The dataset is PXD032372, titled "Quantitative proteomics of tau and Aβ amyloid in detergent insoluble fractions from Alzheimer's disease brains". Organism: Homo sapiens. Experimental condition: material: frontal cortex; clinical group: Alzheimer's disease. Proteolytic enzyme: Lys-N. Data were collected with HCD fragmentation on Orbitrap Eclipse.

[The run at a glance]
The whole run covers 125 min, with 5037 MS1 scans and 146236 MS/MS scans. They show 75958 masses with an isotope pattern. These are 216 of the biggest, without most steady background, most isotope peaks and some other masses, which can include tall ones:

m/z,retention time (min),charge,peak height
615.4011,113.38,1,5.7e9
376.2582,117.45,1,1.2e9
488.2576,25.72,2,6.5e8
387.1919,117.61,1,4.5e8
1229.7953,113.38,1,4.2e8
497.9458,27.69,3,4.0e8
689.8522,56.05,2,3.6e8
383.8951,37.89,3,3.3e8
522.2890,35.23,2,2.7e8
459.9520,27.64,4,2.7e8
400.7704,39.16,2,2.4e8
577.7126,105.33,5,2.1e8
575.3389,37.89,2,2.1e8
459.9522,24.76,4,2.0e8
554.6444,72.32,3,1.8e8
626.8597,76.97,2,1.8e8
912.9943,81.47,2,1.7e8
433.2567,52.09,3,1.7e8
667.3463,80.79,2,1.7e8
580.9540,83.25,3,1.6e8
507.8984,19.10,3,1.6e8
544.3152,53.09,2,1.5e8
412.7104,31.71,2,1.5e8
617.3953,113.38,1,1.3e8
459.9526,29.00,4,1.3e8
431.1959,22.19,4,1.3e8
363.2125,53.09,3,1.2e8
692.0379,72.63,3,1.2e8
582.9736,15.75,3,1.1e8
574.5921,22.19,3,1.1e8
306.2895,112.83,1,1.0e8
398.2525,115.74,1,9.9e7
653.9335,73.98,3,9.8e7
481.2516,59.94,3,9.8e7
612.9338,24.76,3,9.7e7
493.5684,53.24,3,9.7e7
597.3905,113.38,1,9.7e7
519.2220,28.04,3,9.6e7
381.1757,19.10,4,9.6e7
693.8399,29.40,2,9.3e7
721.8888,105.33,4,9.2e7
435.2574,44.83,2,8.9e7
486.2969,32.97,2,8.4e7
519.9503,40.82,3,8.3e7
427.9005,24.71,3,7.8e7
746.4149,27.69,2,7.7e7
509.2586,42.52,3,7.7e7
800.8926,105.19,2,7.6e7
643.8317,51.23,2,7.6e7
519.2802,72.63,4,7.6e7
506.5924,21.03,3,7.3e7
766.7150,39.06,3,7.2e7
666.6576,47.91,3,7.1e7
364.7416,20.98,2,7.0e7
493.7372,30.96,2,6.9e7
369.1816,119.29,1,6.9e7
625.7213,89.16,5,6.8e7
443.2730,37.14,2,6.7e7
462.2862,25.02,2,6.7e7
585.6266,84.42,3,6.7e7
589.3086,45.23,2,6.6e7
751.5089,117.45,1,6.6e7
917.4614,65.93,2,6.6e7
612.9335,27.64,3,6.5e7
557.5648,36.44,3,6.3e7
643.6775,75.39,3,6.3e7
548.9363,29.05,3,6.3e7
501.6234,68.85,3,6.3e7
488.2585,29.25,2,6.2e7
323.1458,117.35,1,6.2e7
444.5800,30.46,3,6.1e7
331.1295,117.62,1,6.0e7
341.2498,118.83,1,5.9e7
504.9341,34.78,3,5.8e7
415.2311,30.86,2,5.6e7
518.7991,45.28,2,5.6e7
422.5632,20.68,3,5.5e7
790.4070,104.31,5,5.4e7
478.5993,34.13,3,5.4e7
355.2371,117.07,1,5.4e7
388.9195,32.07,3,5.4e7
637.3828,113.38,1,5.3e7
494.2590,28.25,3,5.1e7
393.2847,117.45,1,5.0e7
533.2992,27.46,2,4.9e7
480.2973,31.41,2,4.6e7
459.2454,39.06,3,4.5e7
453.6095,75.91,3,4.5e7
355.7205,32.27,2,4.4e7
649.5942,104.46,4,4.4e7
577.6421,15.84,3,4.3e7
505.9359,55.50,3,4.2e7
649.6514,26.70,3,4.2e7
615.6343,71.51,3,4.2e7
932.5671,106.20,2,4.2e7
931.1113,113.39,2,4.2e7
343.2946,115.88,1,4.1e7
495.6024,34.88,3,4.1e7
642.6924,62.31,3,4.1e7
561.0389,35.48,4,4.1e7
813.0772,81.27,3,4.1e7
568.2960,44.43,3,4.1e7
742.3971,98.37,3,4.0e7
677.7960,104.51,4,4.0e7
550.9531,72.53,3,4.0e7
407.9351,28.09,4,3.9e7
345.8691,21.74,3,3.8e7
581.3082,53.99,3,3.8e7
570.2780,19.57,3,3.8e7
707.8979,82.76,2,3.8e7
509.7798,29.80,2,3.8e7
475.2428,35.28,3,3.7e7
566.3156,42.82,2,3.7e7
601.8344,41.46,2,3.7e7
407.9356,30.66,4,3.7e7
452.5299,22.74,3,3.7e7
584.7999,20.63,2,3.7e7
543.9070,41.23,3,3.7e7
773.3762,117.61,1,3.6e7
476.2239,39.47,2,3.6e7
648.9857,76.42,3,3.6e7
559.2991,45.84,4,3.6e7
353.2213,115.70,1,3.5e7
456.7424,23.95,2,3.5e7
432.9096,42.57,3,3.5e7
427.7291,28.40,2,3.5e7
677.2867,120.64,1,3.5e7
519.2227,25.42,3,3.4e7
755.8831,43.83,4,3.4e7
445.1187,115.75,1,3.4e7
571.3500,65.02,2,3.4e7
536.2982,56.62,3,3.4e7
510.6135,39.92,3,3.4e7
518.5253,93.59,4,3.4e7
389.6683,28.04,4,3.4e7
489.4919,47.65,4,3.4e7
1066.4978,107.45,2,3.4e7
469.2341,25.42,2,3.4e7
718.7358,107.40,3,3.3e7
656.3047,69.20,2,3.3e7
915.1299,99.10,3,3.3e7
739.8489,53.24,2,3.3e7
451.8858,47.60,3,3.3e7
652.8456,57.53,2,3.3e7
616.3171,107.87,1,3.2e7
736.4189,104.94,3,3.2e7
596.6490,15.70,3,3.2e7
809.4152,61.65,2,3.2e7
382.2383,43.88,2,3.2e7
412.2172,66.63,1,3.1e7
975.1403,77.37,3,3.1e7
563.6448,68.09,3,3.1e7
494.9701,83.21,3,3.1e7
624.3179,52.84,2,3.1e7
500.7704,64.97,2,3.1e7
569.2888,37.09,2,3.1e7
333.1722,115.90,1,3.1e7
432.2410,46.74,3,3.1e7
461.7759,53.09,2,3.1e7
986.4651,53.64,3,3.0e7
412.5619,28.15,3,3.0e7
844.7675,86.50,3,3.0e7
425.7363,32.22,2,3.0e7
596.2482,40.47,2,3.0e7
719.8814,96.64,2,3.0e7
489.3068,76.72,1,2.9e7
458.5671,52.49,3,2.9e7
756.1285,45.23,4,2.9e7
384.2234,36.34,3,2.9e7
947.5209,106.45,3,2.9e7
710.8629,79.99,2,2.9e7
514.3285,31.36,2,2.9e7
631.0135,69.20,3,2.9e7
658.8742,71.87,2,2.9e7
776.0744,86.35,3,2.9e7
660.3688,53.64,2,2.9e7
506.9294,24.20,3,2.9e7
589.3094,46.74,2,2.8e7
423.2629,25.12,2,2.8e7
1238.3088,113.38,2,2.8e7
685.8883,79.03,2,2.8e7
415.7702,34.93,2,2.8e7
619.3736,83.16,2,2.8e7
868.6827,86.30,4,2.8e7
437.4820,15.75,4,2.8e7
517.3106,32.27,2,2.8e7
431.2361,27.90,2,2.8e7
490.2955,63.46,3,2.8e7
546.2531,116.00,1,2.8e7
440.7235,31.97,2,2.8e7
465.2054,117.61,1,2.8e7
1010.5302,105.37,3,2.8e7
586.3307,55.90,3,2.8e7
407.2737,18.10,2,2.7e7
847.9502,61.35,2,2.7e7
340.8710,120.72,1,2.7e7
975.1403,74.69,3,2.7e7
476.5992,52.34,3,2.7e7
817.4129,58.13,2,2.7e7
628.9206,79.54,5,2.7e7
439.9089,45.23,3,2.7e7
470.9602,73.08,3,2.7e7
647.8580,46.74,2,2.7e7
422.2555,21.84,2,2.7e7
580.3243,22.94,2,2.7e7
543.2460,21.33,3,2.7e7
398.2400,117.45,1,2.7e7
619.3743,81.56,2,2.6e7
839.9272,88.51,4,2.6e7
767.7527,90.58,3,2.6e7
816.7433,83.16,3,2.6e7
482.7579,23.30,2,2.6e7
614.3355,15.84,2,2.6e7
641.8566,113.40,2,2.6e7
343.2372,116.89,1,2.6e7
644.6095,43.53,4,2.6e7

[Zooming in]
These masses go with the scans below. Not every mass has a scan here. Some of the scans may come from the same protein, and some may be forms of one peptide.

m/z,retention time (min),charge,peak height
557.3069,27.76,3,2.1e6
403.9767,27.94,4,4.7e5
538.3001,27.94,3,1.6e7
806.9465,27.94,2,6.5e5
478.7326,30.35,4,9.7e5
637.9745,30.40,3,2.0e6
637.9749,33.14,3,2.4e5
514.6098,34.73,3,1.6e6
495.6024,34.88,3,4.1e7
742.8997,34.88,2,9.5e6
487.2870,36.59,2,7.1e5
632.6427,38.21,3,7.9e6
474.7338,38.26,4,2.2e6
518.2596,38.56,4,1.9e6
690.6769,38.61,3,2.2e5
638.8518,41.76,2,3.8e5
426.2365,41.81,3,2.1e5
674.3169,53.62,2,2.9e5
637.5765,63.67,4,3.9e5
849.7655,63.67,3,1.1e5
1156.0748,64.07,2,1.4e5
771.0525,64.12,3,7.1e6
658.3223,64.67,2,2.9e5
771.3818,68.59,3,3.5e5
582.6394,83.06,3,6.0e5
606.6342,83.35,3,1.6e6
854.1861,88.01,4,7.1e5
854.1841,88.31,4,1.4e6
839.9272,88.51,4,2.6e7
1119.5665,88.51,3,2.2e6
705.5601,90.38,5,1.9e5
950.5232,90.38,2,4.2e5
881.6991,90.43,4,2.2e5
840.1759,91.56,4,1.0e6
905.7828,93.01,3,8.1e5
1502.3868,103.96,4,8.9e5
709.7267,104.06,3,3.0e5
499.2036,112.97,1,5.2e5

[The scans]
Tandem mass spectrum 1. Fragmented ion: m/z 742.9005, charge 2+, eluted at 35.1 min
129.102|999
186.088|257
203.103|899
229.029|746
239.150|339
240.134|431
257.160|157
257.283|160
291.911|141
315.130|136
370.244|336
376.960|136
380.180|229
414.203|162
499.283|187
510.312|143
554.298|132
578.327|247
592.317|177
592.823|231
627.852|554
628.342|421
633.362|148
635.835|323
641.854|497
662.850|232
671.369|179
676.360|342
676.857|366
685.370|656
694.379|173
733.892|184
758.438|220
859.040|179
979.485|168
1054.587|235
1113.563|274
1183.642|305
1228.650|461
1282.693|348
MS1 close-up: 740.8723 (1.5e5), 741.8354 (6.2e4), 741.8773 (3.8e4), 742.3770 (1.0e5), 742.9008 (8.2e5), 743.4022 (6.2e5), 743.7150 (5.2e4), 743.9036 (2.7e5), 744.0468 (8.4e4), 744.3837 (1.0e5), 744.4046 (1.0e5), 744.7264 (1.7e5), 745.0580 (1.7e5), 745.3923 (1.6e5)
Fragment annotation: 203.103 -> y(2); 1228.650 -> y(11); 257.160 -> b(2); 370.244 -> b(3); 499.283 -> b(4); 628.342 -> b(5); 1054.587 -> b(9); 1183.642 -> b(10); 592.317 -> b(10)(2+); 1282.693 -> b(11); 641.854 -> b(11)(2+); 685.370 -> b(12)(2+); 239.150 -> b(2)-18; 240.134 -> b(2)-17; 676.360 -> b(12)-18(2+); 676.857 -> b(12)-17(2+); 733.892 -> prec-18(2+); 186.088 -> int GQ; 315.130 -> int GQE; 592.823 -> b(10)(2+)+i
Peptide matches:
- KQIEELKGQEVSP | 99%
Source protein: Ubiquitin carboxyl-terminal hydrolase isozyme L1 (UCHL1, P09936)

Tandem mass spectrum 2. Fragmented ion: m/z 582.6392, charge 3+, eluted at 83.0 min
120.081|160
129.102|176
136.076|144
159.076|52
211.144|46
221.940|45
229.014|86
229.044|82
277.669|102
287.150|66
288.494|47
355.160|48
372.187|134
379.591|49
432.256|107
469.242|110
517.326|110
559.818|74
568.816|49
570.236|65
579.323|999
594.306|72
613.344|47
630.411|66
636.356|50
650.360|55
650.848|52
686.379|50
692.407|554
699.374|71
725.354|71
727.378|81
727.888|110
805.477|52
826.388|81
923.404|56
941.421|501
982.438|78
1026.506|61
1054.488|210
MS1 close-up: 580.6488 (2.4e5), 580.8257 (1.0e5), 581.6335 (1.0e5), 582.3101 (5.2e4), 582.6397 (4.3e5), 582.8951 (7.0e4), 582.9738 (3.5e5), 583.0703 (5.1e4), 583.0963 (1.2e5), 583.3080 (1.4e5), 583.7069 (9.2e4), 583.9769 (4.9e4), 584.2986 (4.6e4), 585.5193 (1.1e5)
Fragment annotation: 432.256 -> y(4); 579.323 -> y(5); 692.407 -> y(6); 372.187 -> b(3); 469.242 -> b(4); 826.388 -> b(7); 941.421 -> b(8); 1054.488 -> b(9); 159.076 -> y(2)-18; 355.160 -> b(3)-17; 923.404 -> b(8)-18; 727.378 -> b(12)-17(2+); 1026.506 -> a(9); 211.144 -> int PI; 570.236 -> int PIEDD; 120.081 -> F immonium
Peptide matches:
- KENPIEDDLIFRVGT | 99%
Source protein: Tripartite motif-containing protein 2 (TRIM2, Q9C040)

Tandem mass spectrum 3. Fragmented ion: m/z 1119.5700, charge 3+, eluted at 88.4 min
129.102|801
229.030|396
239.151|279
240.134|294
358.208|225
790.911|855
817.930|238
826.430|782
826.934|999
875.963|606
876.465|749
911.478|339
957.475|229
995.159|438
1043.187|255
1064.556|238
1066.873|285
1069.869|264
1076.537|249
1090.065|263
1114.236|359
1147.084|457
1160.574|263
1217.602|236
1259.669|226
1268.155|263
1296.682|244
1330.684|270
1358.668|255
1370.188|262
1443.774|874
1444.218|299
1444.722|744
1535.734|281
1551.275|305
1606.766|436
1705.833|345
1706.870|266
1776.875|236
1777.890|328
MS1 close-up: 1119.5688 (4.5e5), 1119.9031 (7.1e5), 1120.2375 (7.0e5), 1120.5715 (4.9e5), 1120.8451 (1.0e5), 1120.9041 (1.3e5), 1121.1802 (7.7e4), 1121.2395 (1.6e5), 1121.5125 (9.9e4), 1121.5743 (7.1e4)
Fragment annotation: 1064.556 -> y(10); 1535.734 -> y(14); 1606.766 -> y(15); 1705.833 -> y(16); 1776.875 -> y(17); 957.475 -> y(18)(2+); 358.208 -> b(3); 1160.574 -> b(11); 1217.602 -> b(12); 1330.684 -> b(13); 1443.774 -> b(14); 790.911 -> b(15)(2+); 826.430 -> b(16)(2+); 875.963 -> b(17)(2+); 911.478 -> b(18)(2+); 1147.084 -> b(22)(2+); 1090.065 -> y(21)-18(2+); 239.151 -> b(2)-18; 240.134 -> b(2)-17; 817.930 -> b(16)-17(2+); 826.934 -> b(16)(2+)+i; 876.465 -> b(17)(2+)+i; 1777.890 -> y(17)+i
Peptide matches:
- KQTIGNSC[Carbamidomethyl]GTIGLIHAVANNQDKLGFEDGSVL | 90%
Source protein: Ubiquitin carboxyl-terminal hydrolase isozyme L1 (UCHL1, P09936)

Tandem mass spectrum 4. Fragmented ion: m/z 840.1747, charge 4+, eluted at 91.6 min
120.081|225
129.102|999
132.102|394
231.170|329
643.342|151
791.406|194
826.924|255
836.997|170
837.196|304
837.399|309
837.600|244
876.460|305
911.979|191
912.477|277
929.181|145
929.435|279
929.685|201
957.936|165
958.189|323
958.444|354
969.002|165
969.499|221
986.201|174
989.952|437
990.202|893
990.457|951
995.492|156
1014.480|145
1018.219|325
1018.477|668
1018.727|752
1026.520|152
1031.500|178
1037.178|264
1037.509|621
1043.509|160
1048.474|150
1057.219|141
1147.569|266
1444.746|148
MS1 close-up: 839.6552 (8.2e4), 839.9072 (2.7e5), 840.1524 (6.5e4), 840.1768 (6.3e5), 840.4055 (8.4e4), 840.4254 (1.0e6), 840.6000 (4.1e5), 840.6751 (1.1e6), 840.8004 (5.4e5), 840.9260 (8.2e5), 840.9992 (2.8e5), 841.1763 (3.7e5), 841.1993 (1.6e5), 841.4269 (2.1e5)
Against scan 3, the neutral mass is about 0.98 Da heavier. Shifted by that mass, divided by the ion's charge: that scan's b(14) to 1444.746, b(15)(2+) to 791.406, b(16)(2+) to 826.924, b(17)(2+) to 876.460, b(18)(2+) to 911.979.
Fragment annotation: 132.102 -> y(1); 231.170 -> y(2); 643.342 -> b(6); 1048.474 -> b(10); 1444.746 -> b(14); 791.406 -> b(15)(2+); 826.924 -> b(16)(2+); 876.460 -> b(17)(2+); 911.979 -> b(18)(2+); 969.002 -> b(19)(2+); 1147.569 -> b(22)(2+); 120.081 -> b(2)-18(2+); 912.477 -> b(18)(2+)+i; 969.499 -> b(19)(2+)+i
Peptide matches:
- KQTIGN[Deamidated]SC[Carbamidomethyl]GTIGLIHAVANNQDKLGFEDGSVL | 65%
- KQ[Deamidated]TIGNSC[Carbamidomethyl]GTIGLIHAVANNQDKLGFEDGSVL | 20%
The peaks do not settle the modification site.
Source protein: Ubiquitin carboxyl-terminal hydrolase isozyme L1 (UCHL1, P09936)

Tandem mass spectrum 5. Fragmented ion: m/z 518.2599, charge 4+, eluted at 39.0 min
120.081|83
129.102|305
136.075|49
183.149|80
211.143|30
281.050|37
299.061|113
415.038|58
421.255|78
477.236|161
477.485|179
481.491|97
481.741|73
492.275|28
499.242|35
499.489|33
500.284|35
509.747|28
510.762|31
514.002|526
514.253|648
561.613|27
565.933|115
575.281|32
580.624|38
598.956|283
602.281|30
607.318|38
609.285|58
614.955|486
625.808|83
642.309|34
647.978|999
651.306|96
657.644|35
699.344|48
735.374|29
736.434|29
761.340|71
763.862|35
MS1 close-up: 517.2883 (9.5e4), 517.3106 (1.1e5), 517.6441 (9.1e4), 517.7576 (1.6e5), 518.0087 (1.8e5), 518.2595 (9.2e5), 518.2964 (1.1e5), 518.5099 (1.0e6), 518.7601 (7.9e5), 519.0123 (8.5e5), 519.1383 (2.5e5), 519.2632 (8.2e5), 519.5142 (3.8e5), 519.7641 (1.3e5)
Fragment annotation: 421.255 -> y(3); 607.318 -> y(5); 735.374 -> y(6); 510.762 -> y(8)(2+); 575.281 -> y(9)(2+); 625.808 -> y(10)(2+); 699.344 -> y(11)(2+); 763.862 -> y(12)(2+); 561.613 -> y(13)(3+); 614.955 -> y(14)(3+); 647.978 -> y(15)(3+); 211.143 -> b(2)-17; 514.002 -> prec-17(4+); 120.081 -> F immonium; 514.253 -> prec-17(4+)+i
Peptide matches:
- KVC[Carbamidomethyl]REFTEREQGEVRF | 99%
Source protein: Ubiquitin carboxyl-terminal hydrolase isozyme L1 (UCHL1, P09936)

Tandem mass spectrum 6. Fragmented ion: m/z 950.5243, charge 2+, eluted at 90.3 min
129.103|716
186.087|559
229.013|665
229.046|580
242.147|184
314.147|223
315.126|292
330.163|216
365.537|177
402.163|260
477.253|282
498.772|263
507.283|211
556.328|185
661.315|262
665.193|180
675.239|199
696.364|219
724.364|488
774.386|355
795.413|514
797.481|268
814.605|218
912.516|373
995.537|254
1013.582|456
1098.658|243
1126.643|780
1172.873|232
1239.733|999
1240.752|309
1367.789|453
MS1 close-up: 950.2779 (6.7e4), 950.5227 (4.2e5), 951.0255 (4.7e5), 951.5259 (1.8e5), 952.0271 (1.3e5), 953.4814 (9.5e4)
Fragment annotation: 661.315 -> y(6); 774.386 -> y(7); 797.481 -> b(7); 912.516 -> b(8); 1013.582 -> b(9); 507.283 -> b(9)(2+); 1126.643 -> b(10); 1239.733 -> b(11); 1367.789 -> b(12); 330.163 -> y(3)-18; 995.537 -> b(9)-18; 498.772 -> b(9)-17(2+); 1098.658 -> a(10); 186.087 -> int QG; 314.147 -> int QGQ; 402.163 -> int GQES
Peptide matches:
- KVLQSQLDTLLQGQESI | 90%
Source protein: Tripartite motif-containing protein 2 (TRIM2, Q9C040)

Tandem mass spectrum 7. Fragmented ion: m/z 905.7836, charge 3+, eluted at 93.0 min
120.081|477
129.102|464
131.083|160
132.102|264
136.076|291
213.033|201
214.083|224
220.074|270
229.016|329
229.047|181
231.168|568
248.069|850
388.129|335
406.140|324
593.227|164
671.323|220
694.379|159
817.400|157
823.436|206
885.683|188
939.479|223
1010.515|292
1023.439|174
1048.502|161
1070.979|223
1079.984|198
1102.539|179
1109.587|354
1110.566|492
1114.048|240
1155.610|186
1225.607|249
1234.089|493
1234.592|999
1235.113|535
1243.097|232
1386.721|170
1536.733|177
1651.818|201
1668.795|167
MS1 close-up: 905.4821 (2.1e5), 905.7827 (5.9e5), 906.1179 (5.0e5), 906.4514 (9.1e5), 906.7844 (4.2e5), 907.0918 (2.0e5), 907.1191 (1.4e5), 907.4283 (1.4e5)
Fragment annotation: 132.102 -> y(1); 231.168 -> y(2); 1155.610 -> y(22)(2+); 823.436 -> y(24)(3+); 248.069 -> b(2); 406.140 -> b(4); 939.479 -> b(9); 1010.515 -> b(10); 1109.587 -> b(11); 1536.733 -> b(15); 1651.818 -> b(16); 1243.097 -> b(24)(2+); 388.129 -> b(4)-18; 671.323 -> b(7)-18; 817.400 -> b(16)-18(2+); 1234.089 -> b(24)-18(2+); 1234.592 -> b(24)-17(2+); 220.074 -> a(2); 120.081 -> F immonium
Peptide matches:
- SC[Carbamidomethyl]GTIGLIHAVANNQDKLGFEDGSVL | 90%
Source protein: Ubiquitin carboxyl-terminal hydrolase isozyme L1 (UCHL1, P09936)

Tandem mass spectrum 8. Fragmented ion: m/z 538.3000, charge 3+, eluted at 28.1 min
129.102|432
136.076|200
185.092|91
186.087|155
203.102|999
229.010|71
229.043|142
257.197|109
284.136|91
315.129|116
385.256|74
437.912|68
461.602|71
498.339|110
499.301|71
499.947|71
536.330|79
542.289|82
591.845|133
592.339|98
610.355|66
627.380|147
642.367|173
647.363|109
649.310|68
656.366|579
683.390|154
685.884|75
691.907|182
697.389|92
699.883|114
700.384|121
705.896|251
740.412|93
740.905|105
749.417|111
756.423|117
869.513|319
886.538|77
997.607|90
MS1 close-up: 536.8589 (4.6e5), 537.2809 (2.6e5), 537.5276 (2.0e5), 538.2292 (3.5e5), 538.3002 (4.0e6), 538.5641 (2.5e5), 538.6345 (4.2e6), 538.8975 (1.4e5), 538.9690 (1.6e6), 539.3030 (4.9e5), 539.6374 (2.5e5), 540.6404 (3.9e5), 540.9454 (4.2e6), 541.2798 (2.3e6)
Relative to scan 1, the neutral mass is about 128.09 Da heavier. Shared peaks include scan 1's y(2). Shifted by that mass, divided by the ion's charge: scan 1's b(2) to 385.256 (b(3) here), b(3) to 498.339 (b(4) here), b(4) to 627.380 (b(5) here), b(5) to 756.423 (b(6) here), b(10)(2+) to 656.366 (b(11)(2+) here).
Fragment annotation: 203.102 -> y(2); 257.197 -> b(2); 129.102 -> b(2)(2+); 385.256 -> b(3); 498.339 -> b(4); 627.380 -> b(5); 756.423 -> b(6); 869.513 -> b(7); 997.607 -> b(8); 499.301 -> b(8)(2+); 591.845 -> b(10)(2+); 656.366 -> b(11)(2+); 705.896 -> b(12)(2+); 749.417 -> b(13)(2+); 185.092 -> y(2)-18; 610.355 -> b(5)-17; 647.363 -> b(11)-18(2+); 697.389 -> b(12)-17(2+); 740.412 -> b(13)-18(2+); 740.905 -> b(13)-17(2+); 186.087 -> int GQ; 315.129 -> int GQE
Peptide matches:
- KKQIEELKGQEVSP | 99%
Source protein: Ubiquitin carboxyl-terminal hydrolase isozyme L1 (UCHL1, P09936)

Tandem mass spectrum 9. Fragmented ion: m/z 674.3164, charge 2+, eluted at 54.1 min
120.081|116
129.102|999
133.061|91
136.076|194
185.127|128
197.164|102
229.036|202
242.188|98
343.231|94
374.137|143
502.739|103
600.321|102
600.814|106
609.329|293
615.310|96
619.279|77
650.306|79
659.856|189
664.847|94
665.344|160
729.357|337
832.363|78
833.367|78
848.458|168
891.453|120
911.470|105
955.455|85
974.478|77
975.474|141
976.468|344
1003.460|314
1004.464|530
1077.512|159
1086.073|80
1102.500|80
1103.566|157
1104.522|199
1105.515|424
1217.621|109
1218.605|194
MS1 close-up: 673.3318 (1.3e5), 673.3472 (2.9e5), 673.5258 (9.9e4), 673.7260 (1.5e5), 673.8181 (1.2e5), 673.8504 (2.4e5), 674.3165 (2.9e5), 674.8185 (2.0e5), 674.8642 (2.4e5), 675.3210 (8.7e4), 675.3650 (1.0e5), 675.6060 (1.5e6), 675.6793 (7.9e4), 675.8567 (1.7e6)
Fragment annotation: 133.061 -> y(1); 619.279 -> y(5); 615.310 -> b(5); 729.357 -> b(6); 955.455 -> b(8); 1102.500 -> b(9); 891.453 -> b(8)-64
Peptide matches:
- KPM[Oxidation]EINPEM[Oxidation]LN | 90%
Source protein: Ubiquitin carboxyl-terminal hydrolase isozyme L1 (UCHL1, P09936)

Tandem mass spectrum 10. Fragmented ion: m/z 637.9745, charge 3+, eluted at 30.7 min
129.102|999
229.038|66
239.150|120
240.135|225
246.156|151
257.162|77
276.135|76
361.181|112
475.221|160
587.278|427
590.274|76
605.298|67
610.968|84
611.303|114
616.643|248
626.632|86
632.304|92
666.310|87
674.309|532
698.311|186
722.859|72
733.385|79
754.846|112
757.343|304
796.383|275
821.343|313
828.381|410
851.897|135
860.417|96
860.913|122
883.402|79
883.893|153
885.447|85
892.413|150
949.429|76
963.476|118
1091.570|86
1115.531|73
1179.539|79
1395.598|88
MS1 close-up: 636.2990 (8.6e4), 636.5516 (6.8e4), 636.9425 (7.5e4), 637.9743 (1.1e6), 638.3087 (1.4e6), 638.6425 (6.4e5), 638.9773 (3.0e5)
Fragment annotation: 246.156 -> y(2); 361.181 -> y(3); 587.278 -> y(5); 674.309 -> y(6); 821.343 -> y(7); 949.429 -> y(8); 475.221 -> y(8)(2+); 1179.539 -> y(10); 590.274 -> y(10)(2+); 1395.598 -> y(12); 698.311 -> y(12)(2+); 754.846 -> y(13)(2+); 828.381 -> y(14)(2+); 892.413 -> y(15)(2+); 257.162 -> b(2); 733.385 -> b(6); 963.476 -> b(8); 1091.570 -> b(9); 757.343 -> y(7)-64; 1115.531 -> y(10)-64; 666.310 -> y(12)-64(2+); 796.383 -> y(14)-64(2+); 860.417 -> y(15)-64(2+); 883.402 -> y(15)-18(2+); 883.893 -> y(15)-17(2+); 239.150 -> b(2)-18; 240.135 -> b(2)-17; 616.643 -> prec-64(3+); 632.304 -> prec-17(3+); 276.135 -> int QF; 860.913 -> y(15)-64(2+)+i
Peptide matches:
- KQFLSETEKM[Oxidation]SPEDRA | 99%
Source protein: Ubiquitin carboxyl-terminal hydrolase isozyme L1 (UCHL1, P09936)

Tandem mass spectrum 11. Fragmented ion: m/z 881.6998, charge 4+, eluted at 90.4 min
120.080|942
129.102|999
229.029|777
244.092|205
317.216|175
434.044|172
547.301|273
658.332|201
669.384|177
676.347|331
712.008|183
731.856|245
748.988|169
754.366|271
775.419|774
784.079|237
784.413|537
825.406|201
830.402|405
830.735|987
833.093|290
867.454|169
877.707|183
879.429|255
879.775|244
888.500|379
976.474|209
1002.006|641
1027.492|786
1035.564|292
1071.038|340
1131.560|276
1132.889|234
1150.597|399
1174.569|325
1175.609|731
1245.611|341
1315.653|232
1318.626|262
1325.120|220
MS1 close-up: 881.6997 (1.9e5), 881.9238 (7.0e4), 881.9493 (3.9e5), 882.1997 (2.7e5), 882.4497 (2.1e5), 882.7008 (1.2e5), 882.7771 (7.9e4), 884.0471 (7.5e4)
Fragment annotation: 317.216 -> y(3); 547.301 -> y(5); 676.347 -> y(6); 775.419 -> y(7); 888.500 -> y(8); 1035.564 -> y(9); 1150.597 -> y(10); 1002.006 -> y(17)(2+); 1175.609 -> y(20)(2+); 784.079 -> y(20)(3+); 833.093 -> y(21)(3+); 669.384 -> b(6); 784.413 -> b(7); 1027.492 -> b(9); 1174.569 -> b(10); 754.366 -> b(19)(3+); 830.402 -> b(21)(3+); 1318.626 -> b(22)(2+); 879.429 -> b(22)(3+); 129.102 -> y(1)-18; 658.332 -> y(6)-18; 244.092 -> int NE; 120.080 -> F immonium; 830.735 -> b(21)(3+)+i
Peptide matches:
- KLNELADQDFPLHPRENDQLDFIVETEGLK | 90%
Source protein: Tripartite motif-containing protein 2 (TRIM2, Q9C040)

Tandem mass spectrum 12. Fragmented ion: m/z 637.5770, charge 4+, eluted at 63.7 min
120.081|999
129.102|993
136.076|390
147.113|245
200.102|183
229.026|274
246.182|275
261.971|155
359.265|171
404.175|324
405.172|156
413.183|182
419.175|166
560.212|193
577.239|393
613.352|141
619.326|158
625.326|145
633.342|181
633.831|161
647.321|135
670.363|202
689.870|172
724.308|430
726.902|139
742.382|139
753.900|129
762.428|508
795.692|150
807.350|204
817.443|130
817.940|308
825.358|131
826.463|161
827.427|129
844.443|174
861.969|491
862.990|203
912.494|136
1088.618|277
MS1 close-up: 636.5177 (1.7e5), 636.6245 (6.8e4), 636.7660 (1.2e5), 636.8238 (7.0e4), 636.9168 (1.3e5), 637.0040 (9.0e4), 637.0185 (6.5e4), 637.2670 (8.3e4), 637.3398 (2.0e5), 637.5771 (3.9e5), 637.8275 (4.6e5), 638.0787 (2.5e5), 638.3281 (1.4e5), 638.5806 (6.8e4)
Fragment annotation: 147.113 -> y(1); 246.182 -> y(2); 359.265 -> y(3); 1088.618 -> y(10); 613.352 -> y(11)(2+); 670.363 -> y(12)(2+); 726.902 -> y(13)(2+); 762.428 -> y(14)(2+); 826.463 -> y(15)(2+); 861.969 -> y(16)(2+); 912.494 -> y(17)(2+); 577.239 -> b(5); 724.308 -> b(6); 825.358 -> b(7); 413.183 -> b(7)(2+); 129.102 -> y(1)-18; 753.900 -> y(14)-17(2+); 817.443 -> y(15)-18(2+); 817.940 -> y(15)-17(2+); 560.212 -> b(5)-17; 807.350 -> b(7)-18; 404.175 -> b(7)-18(2+); 200.102 -> int AQ; 120.081 -> F immonium
Peptide matches:
- KSC[Carbamidomethyl]SNFTAQALNHGTETEVLLVK | 99%
Source protein: Tripartite motif-containing protein 2 (TRIM2, Q9C040)

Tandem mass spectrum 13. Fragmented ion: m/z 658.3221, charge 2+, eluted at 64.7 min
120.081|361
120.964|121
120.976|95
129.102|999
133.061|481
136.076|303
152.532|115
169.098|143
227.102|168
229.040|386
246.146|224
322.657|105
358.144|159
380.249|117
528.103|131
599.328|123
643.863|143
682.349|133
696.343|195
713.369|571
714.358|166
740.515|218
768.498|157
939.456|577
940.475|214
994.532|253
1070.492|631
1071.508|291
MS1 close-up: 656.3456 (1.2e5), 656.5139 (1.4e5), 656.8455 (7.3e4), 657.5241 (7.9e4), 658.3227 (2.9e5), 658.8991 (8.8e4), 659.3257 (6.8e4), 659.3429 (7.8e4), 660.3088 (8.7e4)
Fragment annotation: 133.061 -> y(1); 246.146 -> y(2); 599.328 -> b(5); 713.369 -> b(6); 939.456 -> b(8); 1070.492 -> b(9); 696.343 -> b(6)-17; 358.144 -> int PME
Peptide matches:
- KPMEINPEMLN | 99%
Source protein: Ubiquitin carboxyl-terminal hydrolase isozyme L1 (UCHL1, P09936)

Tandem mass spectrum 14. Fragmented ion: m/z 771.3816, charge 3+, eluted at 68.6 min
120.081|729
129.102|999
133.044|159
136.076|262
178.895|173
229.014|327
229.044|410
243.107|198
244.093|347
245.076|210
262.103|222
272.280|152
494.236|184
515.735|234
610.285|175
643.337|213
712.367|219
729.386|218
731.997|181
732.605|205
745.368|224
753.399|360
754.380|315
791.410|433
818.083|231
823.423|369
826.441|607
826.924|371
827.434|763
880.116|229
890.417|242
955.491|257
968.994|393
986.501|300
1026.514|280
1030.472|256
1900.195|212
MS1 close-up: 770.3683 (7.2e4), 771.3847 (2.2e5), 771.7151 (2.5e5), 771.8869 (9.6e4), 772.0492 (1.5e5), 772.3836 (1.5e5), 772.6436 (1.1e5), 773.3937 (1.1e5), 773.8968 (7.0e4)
Fragment annotation: 262.103 -> y(2); 643.337 -> b(6); 890.417 -> b(8); 791.410 -> b(15)(2+); 826.924 -> b(16)(2+); 968.994 -> b(19)(2+); 244.093 -> y(2)-18; 245.076 -> y(2)-17; 120.081 -> b(2)-18(2+); 712.367 -> b(7)-18; 1030.472 -> b(10)-18; 515.735 -> b(10)-18(2+); 133.044 -> C(cam) immonium
Peptide matches:
- KQTIGN[Deamidated]SC[Carbamidomethyl]GTIGLIHAVANNQD | 70%
- KQ[Deamidated]TIGNSC[Carbamidomethyl]GTIGLIHAVANNQD | 20%
The peaks do not settle the modification site.
Source protein: Ubiquitin carboxyl-terminal hydrolase isozyme L1 (UCHL1, P09936)

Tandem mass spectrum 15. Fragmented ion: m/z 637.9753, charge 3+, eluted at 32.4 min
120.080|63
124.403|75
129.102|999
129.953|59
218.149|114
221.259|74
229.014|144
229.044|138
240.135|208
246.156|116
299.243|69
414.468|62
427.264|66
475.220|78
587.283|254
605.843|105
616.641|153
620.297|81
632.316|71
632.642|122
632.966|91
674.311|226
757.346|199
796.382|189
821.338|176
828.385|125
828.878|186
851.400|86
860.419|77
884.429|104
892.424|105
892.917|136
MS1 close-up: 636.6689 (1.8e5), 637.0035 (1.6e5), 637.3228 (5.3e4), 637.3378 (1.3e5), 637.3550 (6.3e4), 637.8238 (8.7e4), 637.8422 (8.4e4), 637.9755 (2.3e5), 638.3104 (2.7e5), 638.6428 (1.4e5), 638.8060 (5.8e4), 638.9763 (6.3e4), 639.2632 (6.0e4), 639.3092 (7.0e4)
The same precursor as scan 10, but 2 min later. Shared peaks include scan 10's y(2), y(5), y(6), y(7), y(8)(2+), y(14)(2+) and y(15)(2+).
Fragment annotation: 246.156 -> y(2); 587.283 -> y(5); 674.311 -> y(6); 821.338 -> y(7); 475.220 -> y(8)(2+); 828.385 -> y(14)(2+); 892.424 -> y(15)(2+); 757.346 -> y(7)-64; 796.382 -> y(14)-64(2+); 860.419 -> y(15)-64(2+); 240.135 -> b(2)-17; 120.080 -> b(2)-18(2+); 616.641 -> prec-64(3+)
Peptide matches:
- KQFLSETEKM[Oxidation]SPEDRA | 90%
Source protein: Ubiquitin carboxyl-terminal hydrolase isozyme L1 (UCHL1, P09936)

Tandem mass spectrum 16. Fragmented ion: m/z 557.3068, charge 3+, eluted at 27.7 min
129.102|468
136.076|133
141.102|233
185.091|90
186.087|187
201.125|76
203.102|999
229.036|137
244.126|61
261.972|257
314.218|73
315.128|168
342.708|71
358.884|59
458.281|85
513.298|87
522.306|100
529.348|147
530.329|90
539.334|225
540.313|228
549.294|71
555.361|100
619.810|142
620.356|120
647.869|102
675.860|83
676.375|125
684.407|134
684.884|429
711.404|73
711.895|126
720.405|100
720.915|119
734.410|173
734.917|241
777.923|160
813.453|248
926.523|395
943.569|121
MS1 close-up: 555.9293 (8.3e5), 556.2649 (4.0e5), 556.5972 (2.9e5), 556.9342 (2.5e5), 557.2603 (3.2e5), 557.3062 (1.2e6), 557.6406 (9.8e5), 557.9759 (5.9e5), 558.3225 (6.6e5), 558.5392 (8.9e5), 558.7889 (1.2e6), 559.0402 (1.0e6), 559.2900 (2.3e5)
Relative to scan 8, the neutral mass is about 57.02 Da heavier. Recurring here: scan 8's y(2). Moved by the same mass: scan 8's b(2) to 314.218, b(4) to 555.361, b(5) to 684.407, b(6) to 813.453, b(7) to 926.523.
Fragment annotation: 203.102 -> y(2); 314.218 -> b(2); 555.361 -> b(4); 684.407 -> b(5); 342.708 -> b(5)(2+); 813.453 -> b(6); 926.523 -> b(7); 620.356 -> b(10)(2+); 684.884 -> b(11)(2+); 734.410 -> b(12)(2+); 777.923 -> b(13)(2+); 185.091 -> y(2)-18; 675.860 -> b(11)-18(2+); 676.375 -> b(11)-17(2+); 186.087 -> int GQ; 315.128 -> int GQE; 734.917 -> b(12)(2+)+i
Peptide matches:
- KK[Carbamidomethyl]QIEELKGQEVSP | 65%
- [Carbamidomethyl]-KKQIEELKGQEVSP | 5%
The peaks do not settle the modification site.
Source protein: Ubiquitin carboxyl-terminal hydrolase isozyme L1 (UCHL1, P09936), if the peptide is right

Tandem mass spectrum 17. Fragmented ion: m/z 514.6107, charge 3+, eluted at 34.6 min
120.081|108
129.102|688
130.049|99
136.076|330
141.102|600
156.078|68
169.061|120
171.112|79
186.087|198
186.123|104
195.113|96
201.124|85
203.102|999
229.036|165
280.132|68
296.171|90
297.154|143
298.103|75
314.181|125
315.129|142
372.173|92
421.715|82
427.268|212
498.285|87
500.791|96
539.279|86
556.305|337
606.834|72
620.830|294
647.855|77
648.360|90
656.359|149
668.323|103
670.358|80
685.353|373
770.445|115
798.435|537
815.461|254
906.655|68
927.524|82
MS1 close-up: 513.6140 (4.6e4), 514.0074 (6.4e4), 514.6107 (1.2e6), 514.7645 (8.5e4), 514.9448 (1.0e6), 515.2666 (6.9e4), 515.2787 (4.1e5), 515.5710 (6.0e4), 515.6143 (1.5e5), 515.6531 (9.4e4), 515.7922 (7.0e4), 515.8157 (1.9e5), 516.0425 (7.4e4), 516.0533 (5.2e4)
Compared with scan 1, the neutral mass is about 57.02 Da heavier. Shared peaks include that scan's y(2). Moved by the same mass, divided by the ion's charge: scan 1's b(2) to 314.181, b(3) to 427.268, b(4) to 556.305, b(5) to 685.353, b(10)(2+) to 620.830.
Fragment annotation: 203.102 -> y(2); 186.123 -> b(1); 314.181 -> b(2); 427.268 -> b(3); 556.305 -> b(4); 685.353 -> b(5); 798.435 -> b(6); 620.830 -> b(10)(2+); 670.358 -> b(11)(2+); 296.171 -> b(2)-18; 297.154 -> b(2)-17; 539.279 -> b(4)-17; 668.323 -> b(5)-17; 770.445 -> a(6); 186.087 -> int GQ; 315.129 -> int GQE; 372.173 -> int IEE
Peptide matches:
- [Carbamidomethyl]-KQIEELKGQEVSP | 85%
Source protein: Ubiquitin carboxyl-terminal hydrolase isozyme L1 (UCHL1, P09936)

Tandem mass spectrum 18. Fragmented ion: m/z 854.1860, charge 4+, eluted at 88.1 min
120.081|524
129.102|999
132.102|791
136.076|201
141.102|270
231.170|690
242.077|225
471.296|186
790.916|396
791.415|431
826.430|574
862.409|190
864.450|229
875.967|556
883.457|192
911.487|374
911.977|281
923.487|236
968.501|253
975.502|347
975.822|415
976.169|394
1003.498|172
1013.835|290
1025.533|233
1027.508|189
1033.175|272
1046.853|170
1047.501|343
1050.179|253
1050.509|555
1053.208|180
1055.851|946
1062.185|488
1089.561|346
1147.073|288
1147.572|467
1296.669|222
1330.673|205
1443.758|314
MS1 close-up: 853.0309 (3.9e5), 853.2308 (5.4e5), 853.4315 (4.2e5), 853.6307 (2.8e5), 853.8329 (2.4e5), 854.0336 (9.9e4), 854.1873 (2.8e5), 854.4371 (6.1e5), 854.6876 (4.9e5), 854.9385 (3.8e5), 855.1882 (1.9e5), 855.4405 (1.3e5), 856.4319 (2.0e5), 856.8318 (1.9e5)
Fragment annotation: 132.102 -> y(1); 231.170 -> y(2); 1053.208 -> y(30)(3+); 471.296 -> b(4); 1047.501 -> b(10); 1330.673 -> b(13); 1443.758 -> b(14); 790.916 -> b(15)(2+); 826.430 -> b(16)(2+); 875.967 -> b(17)(2+); 911.487 -> b(18)(2+); 968.501 -> b(19)(2+); 1025.533 -> b(20)(2+); 1089.561 -> b(21)(2+); 1147.073 -> b(22)(2+); 864.450 -> b(25)(3+); 1013.835 -> b(28)(3+); 862.409 -> y(8)-18; 120.081 -> b(2)-18(2+); 791.415 -> b(15)(2+)+i; 1147.572 -> b(22)(2+)+i
Peptide matches:
- KQTIGNSC[Carbamidomethyl]GTIGLIHAVANNQDKLGFED[Carbamidomethyl]GSVL | 25%
- KQTIGNSC[Carbamidomethyl]GTIGLIHAVANNQDKLGFE[Carbamidomethyl]DGSVL | 25%
- KQTIGNSC[Carbamidomethyl]GTIGLIHAVANNQDK[Carbamidomethyl]LGFEDGSVL | 20%
The peaks do not settle the modification site.
Source protein: Ubiquitin carboxyl-terminal hydrolase isozyme L1 (UCHL1, P09936), if the peptide is right

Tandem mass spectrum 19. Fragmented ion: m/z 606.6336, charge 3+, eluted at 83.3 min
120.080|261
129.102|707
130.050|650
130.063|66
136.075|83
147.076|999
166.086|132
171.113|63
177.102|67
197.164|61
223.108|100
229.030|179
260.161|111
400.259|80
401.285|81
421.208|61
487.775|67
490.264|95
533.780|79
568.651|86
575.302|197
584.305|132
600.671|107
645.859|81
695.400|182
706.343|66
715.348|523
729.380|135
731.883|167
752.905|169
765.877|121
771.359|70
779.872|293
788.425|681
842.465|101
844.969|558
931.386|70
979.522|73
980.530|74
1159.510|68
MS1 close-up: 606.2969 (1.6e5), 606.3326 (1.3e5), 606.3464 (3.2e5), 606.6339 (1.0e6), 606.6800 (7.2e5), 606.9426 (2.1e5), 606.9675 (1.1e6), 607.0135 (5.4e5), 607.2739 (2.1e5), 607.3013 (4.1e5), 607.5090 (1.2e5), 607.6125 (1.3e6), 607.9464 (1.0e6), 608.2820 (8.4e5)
Fragment annotation: 147.076 -> y(1); 260.161 -> y(2); 400.259 -> b(4); 729.380 -> b(7); 842.465 -> b(8); 979.522 -> b(9); 490.264 -> b(9)(2+); 533.780 -> b(10)(2+); 584.305 -> b(11)(2+); 715.348 -> b(13)(2+); 779.872 -> b(14)(2+); 130.050 -> y(1)-17; 575.302 -> b(11)-18(2+); 706.343 -> b(13)-18(2+); 771.359 -> b(14)-17(2+); 120.080 -> F immonium; 980.530 -> b(9)+i
Peptide matches:
- KASIVDDIHSTFDELQ | 99%
Source protein: Tripartite motif-containing protein 2 (TRIM2, Q9C040)

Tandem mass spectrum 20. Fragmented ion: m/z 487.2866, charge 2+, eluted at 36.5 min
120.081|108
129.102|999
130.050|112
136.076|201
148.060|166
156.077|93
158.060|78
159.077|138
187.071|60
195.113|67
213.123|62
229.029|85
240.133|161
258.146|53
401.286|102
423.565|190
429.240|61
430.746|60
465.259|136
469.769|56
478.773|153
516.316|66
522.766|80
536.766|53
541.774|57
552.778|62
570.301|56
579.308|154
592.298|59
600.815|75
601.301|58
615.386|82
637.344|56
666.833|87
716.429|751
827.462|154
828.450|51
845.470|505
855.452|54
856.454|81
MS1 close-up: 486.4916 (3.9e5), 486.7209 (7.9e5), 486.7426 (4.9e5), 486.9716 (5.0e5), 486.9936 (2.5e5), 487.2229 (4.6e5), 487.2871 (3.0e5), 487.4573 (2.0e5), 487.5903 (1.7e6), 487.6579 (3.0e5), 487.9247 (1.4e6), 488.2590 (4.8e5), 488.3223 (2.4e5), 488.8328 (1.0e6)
Fragment annotation: 401.286 -> y(3); 516.316 -> y(4); 615.386 -> y(5); 716.429 -> y(6); 845.470 -> y(7); 258.146 -> b(2); 827.462 -> y(7)-18; 828.450 -> y(7)-17; 240.133 -> b(2)-18; 478.773 -> prec-17(2+)
Peptide matches:
- KETVDRLL | 98%
Source protein: Gamma-aminobutyric acid receptor subunit beta-1 (GABRB1, P18505) (or a close relative)

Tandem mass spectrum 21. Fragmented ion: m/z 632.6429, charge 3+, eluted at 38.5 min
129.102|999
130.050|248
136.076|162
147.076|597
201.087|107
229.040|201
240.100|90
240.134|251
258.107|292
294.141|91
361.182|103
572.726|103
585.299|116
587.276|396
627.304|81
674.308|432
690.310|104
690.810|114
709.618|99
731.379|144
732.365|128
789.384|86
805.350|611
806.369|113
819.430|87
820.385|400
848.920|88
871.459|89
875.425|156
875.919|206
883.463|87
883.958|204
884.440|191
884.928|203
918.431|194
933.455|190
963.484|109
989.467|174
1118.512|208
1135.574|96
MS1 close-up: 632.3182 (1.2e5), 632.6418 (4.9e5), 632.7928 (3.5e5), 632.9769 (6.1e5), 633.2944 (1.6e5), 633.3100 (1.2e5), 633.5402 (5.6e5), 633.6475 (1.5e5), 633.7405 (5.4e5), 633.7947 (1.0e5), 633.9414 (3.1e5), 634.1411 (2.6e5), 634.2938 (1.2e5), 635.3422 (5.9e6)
Against scan 10, this peptide measures about 15.99 Da lighter. Recurring here: that scan's b(8), y(3), y(5) and y(6). Shifted by that mass, divided by the ion's charge: scan 10's y(7) to 805.350, y(8) to 933.455, y(12)(2+) to 690.310, y(14)(2+) to 820.385.
Fragment annotation: 361.182 -> y(3); 587.276 -> y(5); 294.141 -> y(5)(2+); 674.308 -> y(6); 805.350 -> y(7); 933.455 -> y(8); 690.310 -> y(12)(2+); 820.385 -> y(14)(2+); 963.484 -> b(8); 240.134 -> b(2)-17; 690.810 -> y(12)(2+)+i
Peptide matches:
- KQFLSETEKMSPEDRA | 90%
Source protein: Ubiquitin carboxyl-terminal hydrolase isozyme L1 (UCHL1, P09936)
Likely co-fragmented peptide: KQNDVFGEAEQ [z=2] - 147.076 -> y(1); 585.299 -> b(5); 732.365 -> b(6); 789.384 -> b(7); 918.431 -> b(8); 989.467 -> b(9); 1118.512 -> b(10)

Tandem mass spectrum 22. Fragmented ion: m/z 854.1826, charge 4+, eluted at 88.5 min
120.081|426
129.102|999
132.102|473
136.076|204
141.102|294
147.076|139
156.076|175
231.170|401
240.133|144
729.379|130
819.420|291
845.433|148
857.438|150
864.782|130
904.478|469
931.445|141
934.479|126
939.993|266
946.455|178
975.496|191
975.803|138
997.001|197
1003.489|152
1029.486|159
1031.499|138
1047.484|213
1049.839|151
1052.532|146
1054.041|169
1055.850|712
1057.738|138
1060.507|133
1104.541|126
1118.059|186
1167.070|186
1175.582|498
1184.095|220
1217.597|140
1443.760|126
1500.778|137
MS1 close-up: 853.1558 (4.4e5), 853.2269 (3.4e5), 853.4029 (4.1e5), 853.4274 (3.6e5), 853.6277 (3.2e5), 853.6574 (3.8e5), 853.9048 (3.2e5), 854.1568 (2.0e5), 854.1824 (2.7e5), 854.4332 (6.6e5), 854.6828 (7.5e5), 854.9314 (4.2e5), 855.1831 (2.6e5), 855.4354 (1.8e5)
Fragment annotation: 132.102 -> y(1); 231.170 -> y(2); 1184.095 -> y(22)(2+); 729.379 -> b(7); 946.455 -> b(9); 1047.484 -> b(10); 1217.597 -> b(12); 1443.760 -> b(14); 819.420 -> b(15)(2+); 904.478 -> b(17)(2+); 939.993 -> b(18)(2+); 997.001 -> b(19)(2+); 1054.041 -> b(20)(2+); 1118.059 -> b(21)(2+); 1175.582 -> b(22)(2+); 975.496 -> b(27)(3+); 240.133 -> b(2)-17; 120.081 -> b(2)-18(2+); 1029.486 -> b(10)-18; 1167.070 -> b(22)-17(2+)
Peptide matches:
- KQTIGNSC[Carbamidomethyl]GTIGLIH[Carbamidomethyl]AVANNQDKLGFEDGSVL | 35%
Source protein: Ubiquitin carboxyl-terminal hydrolase isozyme L1 (UCHL1, P09936), if the peptide is right

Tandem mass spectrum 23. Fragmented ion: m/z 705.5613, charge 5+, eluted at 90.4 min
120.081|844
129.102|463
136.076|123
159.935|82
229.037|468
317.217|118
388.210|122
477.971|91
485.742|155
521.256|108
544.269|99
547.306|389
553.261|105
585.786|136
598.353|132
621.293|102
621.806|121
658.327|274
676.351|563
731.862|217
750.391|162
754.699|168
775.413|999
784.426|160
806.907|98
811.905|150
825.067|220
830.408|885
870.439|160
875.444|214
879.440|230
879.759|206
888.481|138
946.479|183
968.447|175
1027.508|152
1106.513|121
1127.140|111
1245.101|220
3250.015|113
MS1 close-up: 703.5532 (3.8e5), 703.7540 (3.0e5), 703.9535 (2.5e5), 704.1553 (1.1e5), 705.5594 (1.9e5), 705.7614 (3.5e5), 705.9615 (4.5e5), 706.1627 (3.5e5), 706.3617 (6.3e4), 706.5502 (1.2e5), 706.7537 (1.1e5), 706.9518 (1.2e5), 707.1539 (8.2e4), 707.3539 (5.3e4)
The same neutral mass as scan 11, at another charge and at about the same time. The peaks in common include that scan's b(7), b(9), b(21)(3+), b(22)(3+), y(3), y(5), y(6) and y(7).
Fragment annotation: 317.217 -> y(3); 547.306 -> y(5); 676.351 -> y(6); 775.413 -> y(7); 388.210 -> y(7)(2+); 875.444 -> y(15)(2+); 598.353 -> b(5); 784.426 -> b(7); 1027.508 -> b(9); 1245.101 -> b(21)(2+); 830.408 -> b(21)(3+); 879.440 -> b(22)(3+); 129.102 -> y(1)-18; 120.081 -> F immonium
Peptide matches:
- KLNELADQDFPLHPRENDQLDFIVETEGLK | 90%
Source protein: Tripartite motif-containing protein 2 (TRIM2, Q9C040)

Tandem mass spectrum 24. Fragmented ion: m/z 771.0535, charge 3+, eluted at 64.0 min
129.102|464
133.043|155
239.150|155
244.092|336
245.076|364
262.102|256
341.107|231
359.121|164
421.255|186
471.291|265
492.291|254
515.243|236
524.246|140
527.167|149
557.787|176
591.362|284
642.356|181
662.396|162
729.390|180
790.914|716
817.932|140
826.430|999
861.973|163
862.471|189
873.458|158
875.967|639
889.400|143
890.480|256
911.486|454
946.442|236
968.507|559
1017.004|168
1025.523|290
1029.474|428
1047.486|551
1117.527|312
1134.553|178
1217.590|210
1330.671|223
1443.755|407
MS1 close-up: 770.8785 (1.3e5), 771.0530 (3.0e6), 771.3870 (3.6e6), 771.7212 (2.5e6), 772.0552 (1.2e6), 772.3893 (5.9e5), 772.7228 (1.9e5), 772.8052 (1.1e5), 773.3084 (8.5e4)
Against scan 3, this peptide measures about 1045.55 Da lighter. The peaks in common include that scan's b(12), b(13), b(14), b(15)(2+), b(16)(2+), b(17)(2+) and b(18)(2+).
Fragment annotation: 262.102 -> y(2); 471.291 -> b(4); 642.356 -> b(6); 729.390 -> b(7); 946.442 -> b(9); 1047.486 -> b(10); 524.246 -> b(10)(2+); 1217.590 -> b(12); 1330.671 -> b(13); 1443.755 -> b(14); 790.914 -> b(15)(2+); 826.430 -> b(16)(2+); 875.967 -> b(17)(2+); 911.486 -> b(18)(2+); 968.507 -> b(19)(2+); 1025.523 -> b(20)(2+); 244.092 -> y(2)-18; 245.076 -> y(2)-17; 359.121 -> y(3)-17; 1134.553 -> y(11)-17; 239.150 -> b(2)-18; 1029.474 -> b(10)-18; 515.243 -> b(10)-18(2+); 1017.004 -> b(20)-17(2+); 421.255 -> int GLIH; 133.043 -> C(cam) immonium
Peptide matches:
- KQTIGNSC[Carbamidomethyl]GTIGLIHAVANNQD | 99%
Source protein: Ubiquitin carboxyl-terminal hydrolase isozyme L1 (UCHL1, P09936)

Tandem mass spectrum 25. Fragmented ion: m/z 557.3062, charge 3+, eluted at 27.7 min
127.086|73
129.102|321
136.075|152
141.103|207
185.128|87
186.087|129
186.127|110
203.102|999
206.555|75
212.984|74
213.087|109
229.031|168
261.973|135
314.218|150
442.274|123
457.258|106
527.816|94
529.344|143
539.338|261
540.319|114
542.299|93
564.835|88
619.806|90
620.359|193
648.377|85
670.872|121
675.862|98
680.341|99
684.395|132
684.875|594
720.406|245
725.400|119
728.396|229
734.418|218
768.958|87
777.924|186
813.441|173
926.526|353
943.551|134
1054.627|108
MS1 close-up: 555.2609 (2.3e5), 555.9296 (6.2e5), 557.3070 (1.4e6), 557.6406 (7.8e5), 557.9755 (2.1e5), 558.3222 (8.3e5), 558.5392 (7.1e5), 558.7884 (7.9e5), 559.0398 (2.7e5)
Fragment annotation: 203.102 -> y(2); 186.127 -> b(1); 314.218 -> b(2); 442.274 -> b(3); 684.395 -> b(5); 813.441 -> b(6); 926.526 -> b(7); 1054.627 -> b(8); 527.816 -> b(8)(2+); 620.359 -> b(10)(2+); 684.875 -> b(11)(2+); 734.418 -> b(12)(2+); 777.924 -> b(13)(2+); 675.862 -> b(11)-18(2+); 725.400 -> b(12)-18(2+); 186.087 -> int GQ
Peptide matches:
- [Carbamidomethyl]-KKQIEELKGQEVSP | 40%
- KK[Carbamidomethyl]QIEELKGQEVSP | 35%
- K[Carbamidomethyl]KQIEELKGQEVSP | 10%
The peaks do not settle the modification site.
Source protein: Ubiquitin carboxyl-terminal hydrolase isozyme L1 (UCHL1, P09936)

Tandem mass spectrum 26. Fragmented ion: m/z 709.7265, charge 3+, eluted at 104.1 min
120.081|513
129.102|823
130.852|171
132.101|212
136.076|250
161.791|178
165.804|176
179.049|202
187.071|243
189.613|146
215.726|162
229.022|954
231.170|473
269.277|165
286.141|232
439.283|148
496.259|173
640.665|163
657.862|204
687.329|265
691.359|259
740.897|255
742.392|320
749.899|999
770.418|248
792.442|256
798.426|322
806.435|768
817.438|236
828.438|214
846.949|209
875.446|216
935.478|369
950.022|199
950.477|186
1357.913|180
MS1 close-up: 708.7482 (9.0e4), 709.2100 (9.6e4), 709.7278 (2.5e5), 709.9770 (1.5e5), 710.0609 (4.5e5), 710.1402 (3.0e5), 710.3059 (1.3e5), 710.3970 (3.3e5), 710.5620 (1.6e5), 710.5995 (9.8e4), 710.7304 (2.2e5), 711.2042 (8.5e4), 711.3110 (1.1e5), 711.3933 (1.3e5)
Fragment annotation: 132.101 -> y(1); 231.170 -> y(2); 687.329 -> b(6); 749.899 -> b(14)(2+); 806.435 -> b(15)(2+); 286.141 -> int VGE
Peptide matches:
- KSENDLKALQSVGQIVGEVL | 90%
Source protein: 26S proteasome regulatory subunit 10B (PSMC6, P62333)

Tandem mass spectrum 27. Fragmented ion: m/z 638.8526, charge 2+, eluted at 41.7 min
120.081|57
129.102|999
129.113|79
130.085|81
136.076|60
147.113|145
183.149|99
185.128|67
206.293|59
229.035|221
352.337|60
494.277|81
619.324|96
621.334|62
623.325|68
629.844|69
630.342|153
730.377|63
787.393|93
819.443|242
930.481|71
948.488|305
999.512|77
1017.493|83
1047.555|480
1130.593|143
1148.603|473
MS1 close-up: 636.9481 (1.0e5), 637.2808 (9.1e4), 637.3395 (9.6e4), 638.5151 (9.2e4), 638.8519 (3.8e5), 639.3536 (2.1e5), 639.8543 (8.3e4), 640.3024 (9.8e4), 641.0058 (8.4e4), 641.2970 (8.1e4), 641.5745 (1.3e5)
Fragment annotation: 147.113 -> y(1); 619.324 -> y(5); 819.443 -> y(7); 948.488 -> y(8); 1047.555 -> y(9); 1148.603 -> y(10); 1130.593 -> b(10); 129.102 -> y(1)-18; 130.085 -> y(1)-17; 930.481 -> y(8)-18; 629.844 -> prec-18(2+); 630.342 -> prec-17(2+)
Peptide matches:
- KTVESLEETLK | 99%
Source protein: Prostaglandin reductase 1 (PTGR1, Q14914)

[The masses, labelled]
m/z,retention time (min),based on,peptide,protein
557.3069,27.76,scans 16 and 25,KK[Carbamidomethyl]QIEELKGQEVSP (uncertain),"UCHL1, if the peptide is right"
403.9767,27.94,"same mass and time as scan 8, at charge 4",KKQIEELKGQEVSP,UCHL1
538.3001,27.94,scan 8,KKQIEELKGQEVSP,UCHL1
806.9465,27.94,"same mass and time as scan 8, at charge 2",KKQIEELKGQEVSP,UCHL1
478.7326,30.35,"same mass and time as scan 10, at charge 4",KQFLSETEKM[Oxidation]SPEDRA,UCHL1
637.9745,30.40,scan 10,KQFLSETEKM[Oxidation]SPEDRA,UCHL1
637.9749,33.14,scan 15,KQFLSETEKM[Oxidation]SPEDRA,UCHL1
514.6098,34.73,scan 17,[Carbamidomethyl]-KQIEELKGQEVSP,UCHL1
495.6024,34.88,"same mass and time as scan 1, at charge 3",KQIEELKGQEVSP,UCHL1
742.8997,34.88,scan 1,KQIEELKGQEVSP,UCHL1
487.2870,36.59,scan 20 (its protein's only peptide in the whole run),KETVDRLL,GABRB1 (or a close relative) (rests on one peptide)
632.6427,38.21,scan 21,KQFLSETEKMSPEDRA,UCHL1
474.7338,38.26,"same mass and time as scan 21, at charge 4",KQFLSETEKMSPEDRA,UCHL1
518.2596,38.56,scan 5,KVC[Carbamidomethyl]REFTEREQGEVRF,UCHL1
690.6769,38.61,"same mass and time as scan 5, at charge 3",KVC[Carbamidomethyl]REFTEREQGEVRF,UCHL1
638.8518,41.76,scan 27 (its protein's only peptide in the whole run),KTVESLEETLK,PTGR1 (rests on one peptide)
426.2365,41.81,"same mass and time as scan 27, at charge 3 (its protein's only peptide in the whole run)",KTVESLEETLK,PTGR1 (rests on one peptide)
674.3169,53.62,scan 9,KPM[Oxidation]EINPEM[Oxidation]LN,UCHL1
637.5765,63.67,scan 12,KSC[Carbamidomethyl]SNFTAQALNHGTETEVLLVK,TRIM2
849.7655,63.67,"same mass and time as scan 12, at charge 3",KSC[Carbamidomethyl]SNFTAQALNHGTETEVLLVK,TRIM2
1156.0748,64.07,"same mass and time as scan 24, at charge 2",KQTIGNSC[Carbamidomethyl]GTIGLIHAVANNQD,UCHL1
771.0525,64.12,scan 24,KQTIGNSC[Carbamidomethyl]GTIGLIHAVANNQD,UCHL1
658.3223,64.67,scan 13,KPMEINPEMLN,UCHL1
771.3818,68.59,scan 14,KQTIGN[Deamidated]SC[Carbamidomethyl]GTIGLIHAVANNQD (site uncertain),UCHL1
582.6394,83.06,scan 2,KENPIEDDLIFRVGT,TRIM2
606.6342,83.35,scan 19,KASIVDDIHSTFDELQ,TRIM2
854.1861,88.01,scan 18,KQTIGNSC[Carbamidomethyl]GTIGLIHAVANNQDKLGFED[Carbamidomethyl]GSVL (only a guess),"UCHL1, if the peptide is right"
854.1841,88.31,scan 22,KQTIGNSC[Carbamidomethyl]GTIGLIH[Carbamidomethyl]AVANNQDKLGFEDGSVL (only a guess),"UCHL1, if the peptide is right"
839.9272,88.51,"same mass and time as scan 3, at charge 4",KQTIGNSC[Carbamidomethyl]GTIGLIHAVANNQDKLGFEDGSVL,UCHL1
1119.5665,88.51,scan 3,KQTIGNSC[Carbamidomethyl]GTIGLIHAVANNQDKLGFEDGSVL,UCHL1
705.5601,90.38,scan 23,KLNELADQDFPLHPRENDQLDFIVETEGLK,TRIM2
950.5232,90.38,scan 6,KVLQSQLDTLLQGQESI,TRIM2
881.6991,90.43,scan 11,KLNELADQDFPLHPRENDQLDFIVETEGLK,TRIM2
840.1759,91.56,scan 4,KQTIGN[Deamidated]SC[Carbamidomethyl]GTIGLIHAVANNQDKLGFEDGSVL (site uncertain),UCHL1
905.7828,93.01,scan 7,SC[Carbamidomethyl]GTIGLIHAVANNQDKLGFEDGSVL,UCHL1
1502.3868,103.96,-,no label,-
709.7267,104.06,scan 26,KSENDLKALQSVGQIVGEVL,PSMC6
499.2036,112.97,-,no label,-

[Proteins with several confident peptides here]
- Scans 1, 3, 4, 5, 7, 8, 9, 10, 13, 14, 15, 17, 21, 24 and 25: 8 peptides of Ubiquitin carboxyl-terminal hydrolase isozyme L1 (UCHL1, P09936). These scans cover residues 4-14, 64-77, 83-130 and 199-214 of its 223 residues. Scans 16, 18 and 22 may belong here too.
- Scans 2, 6, 11, 12, 19 and 23: 5 peptides of Tripartite motif-containing protein 2 (TRIM2, Q9C040). These scans cover residues 197-212, 235-274, 280-309 and 464-478 of its 744 residues.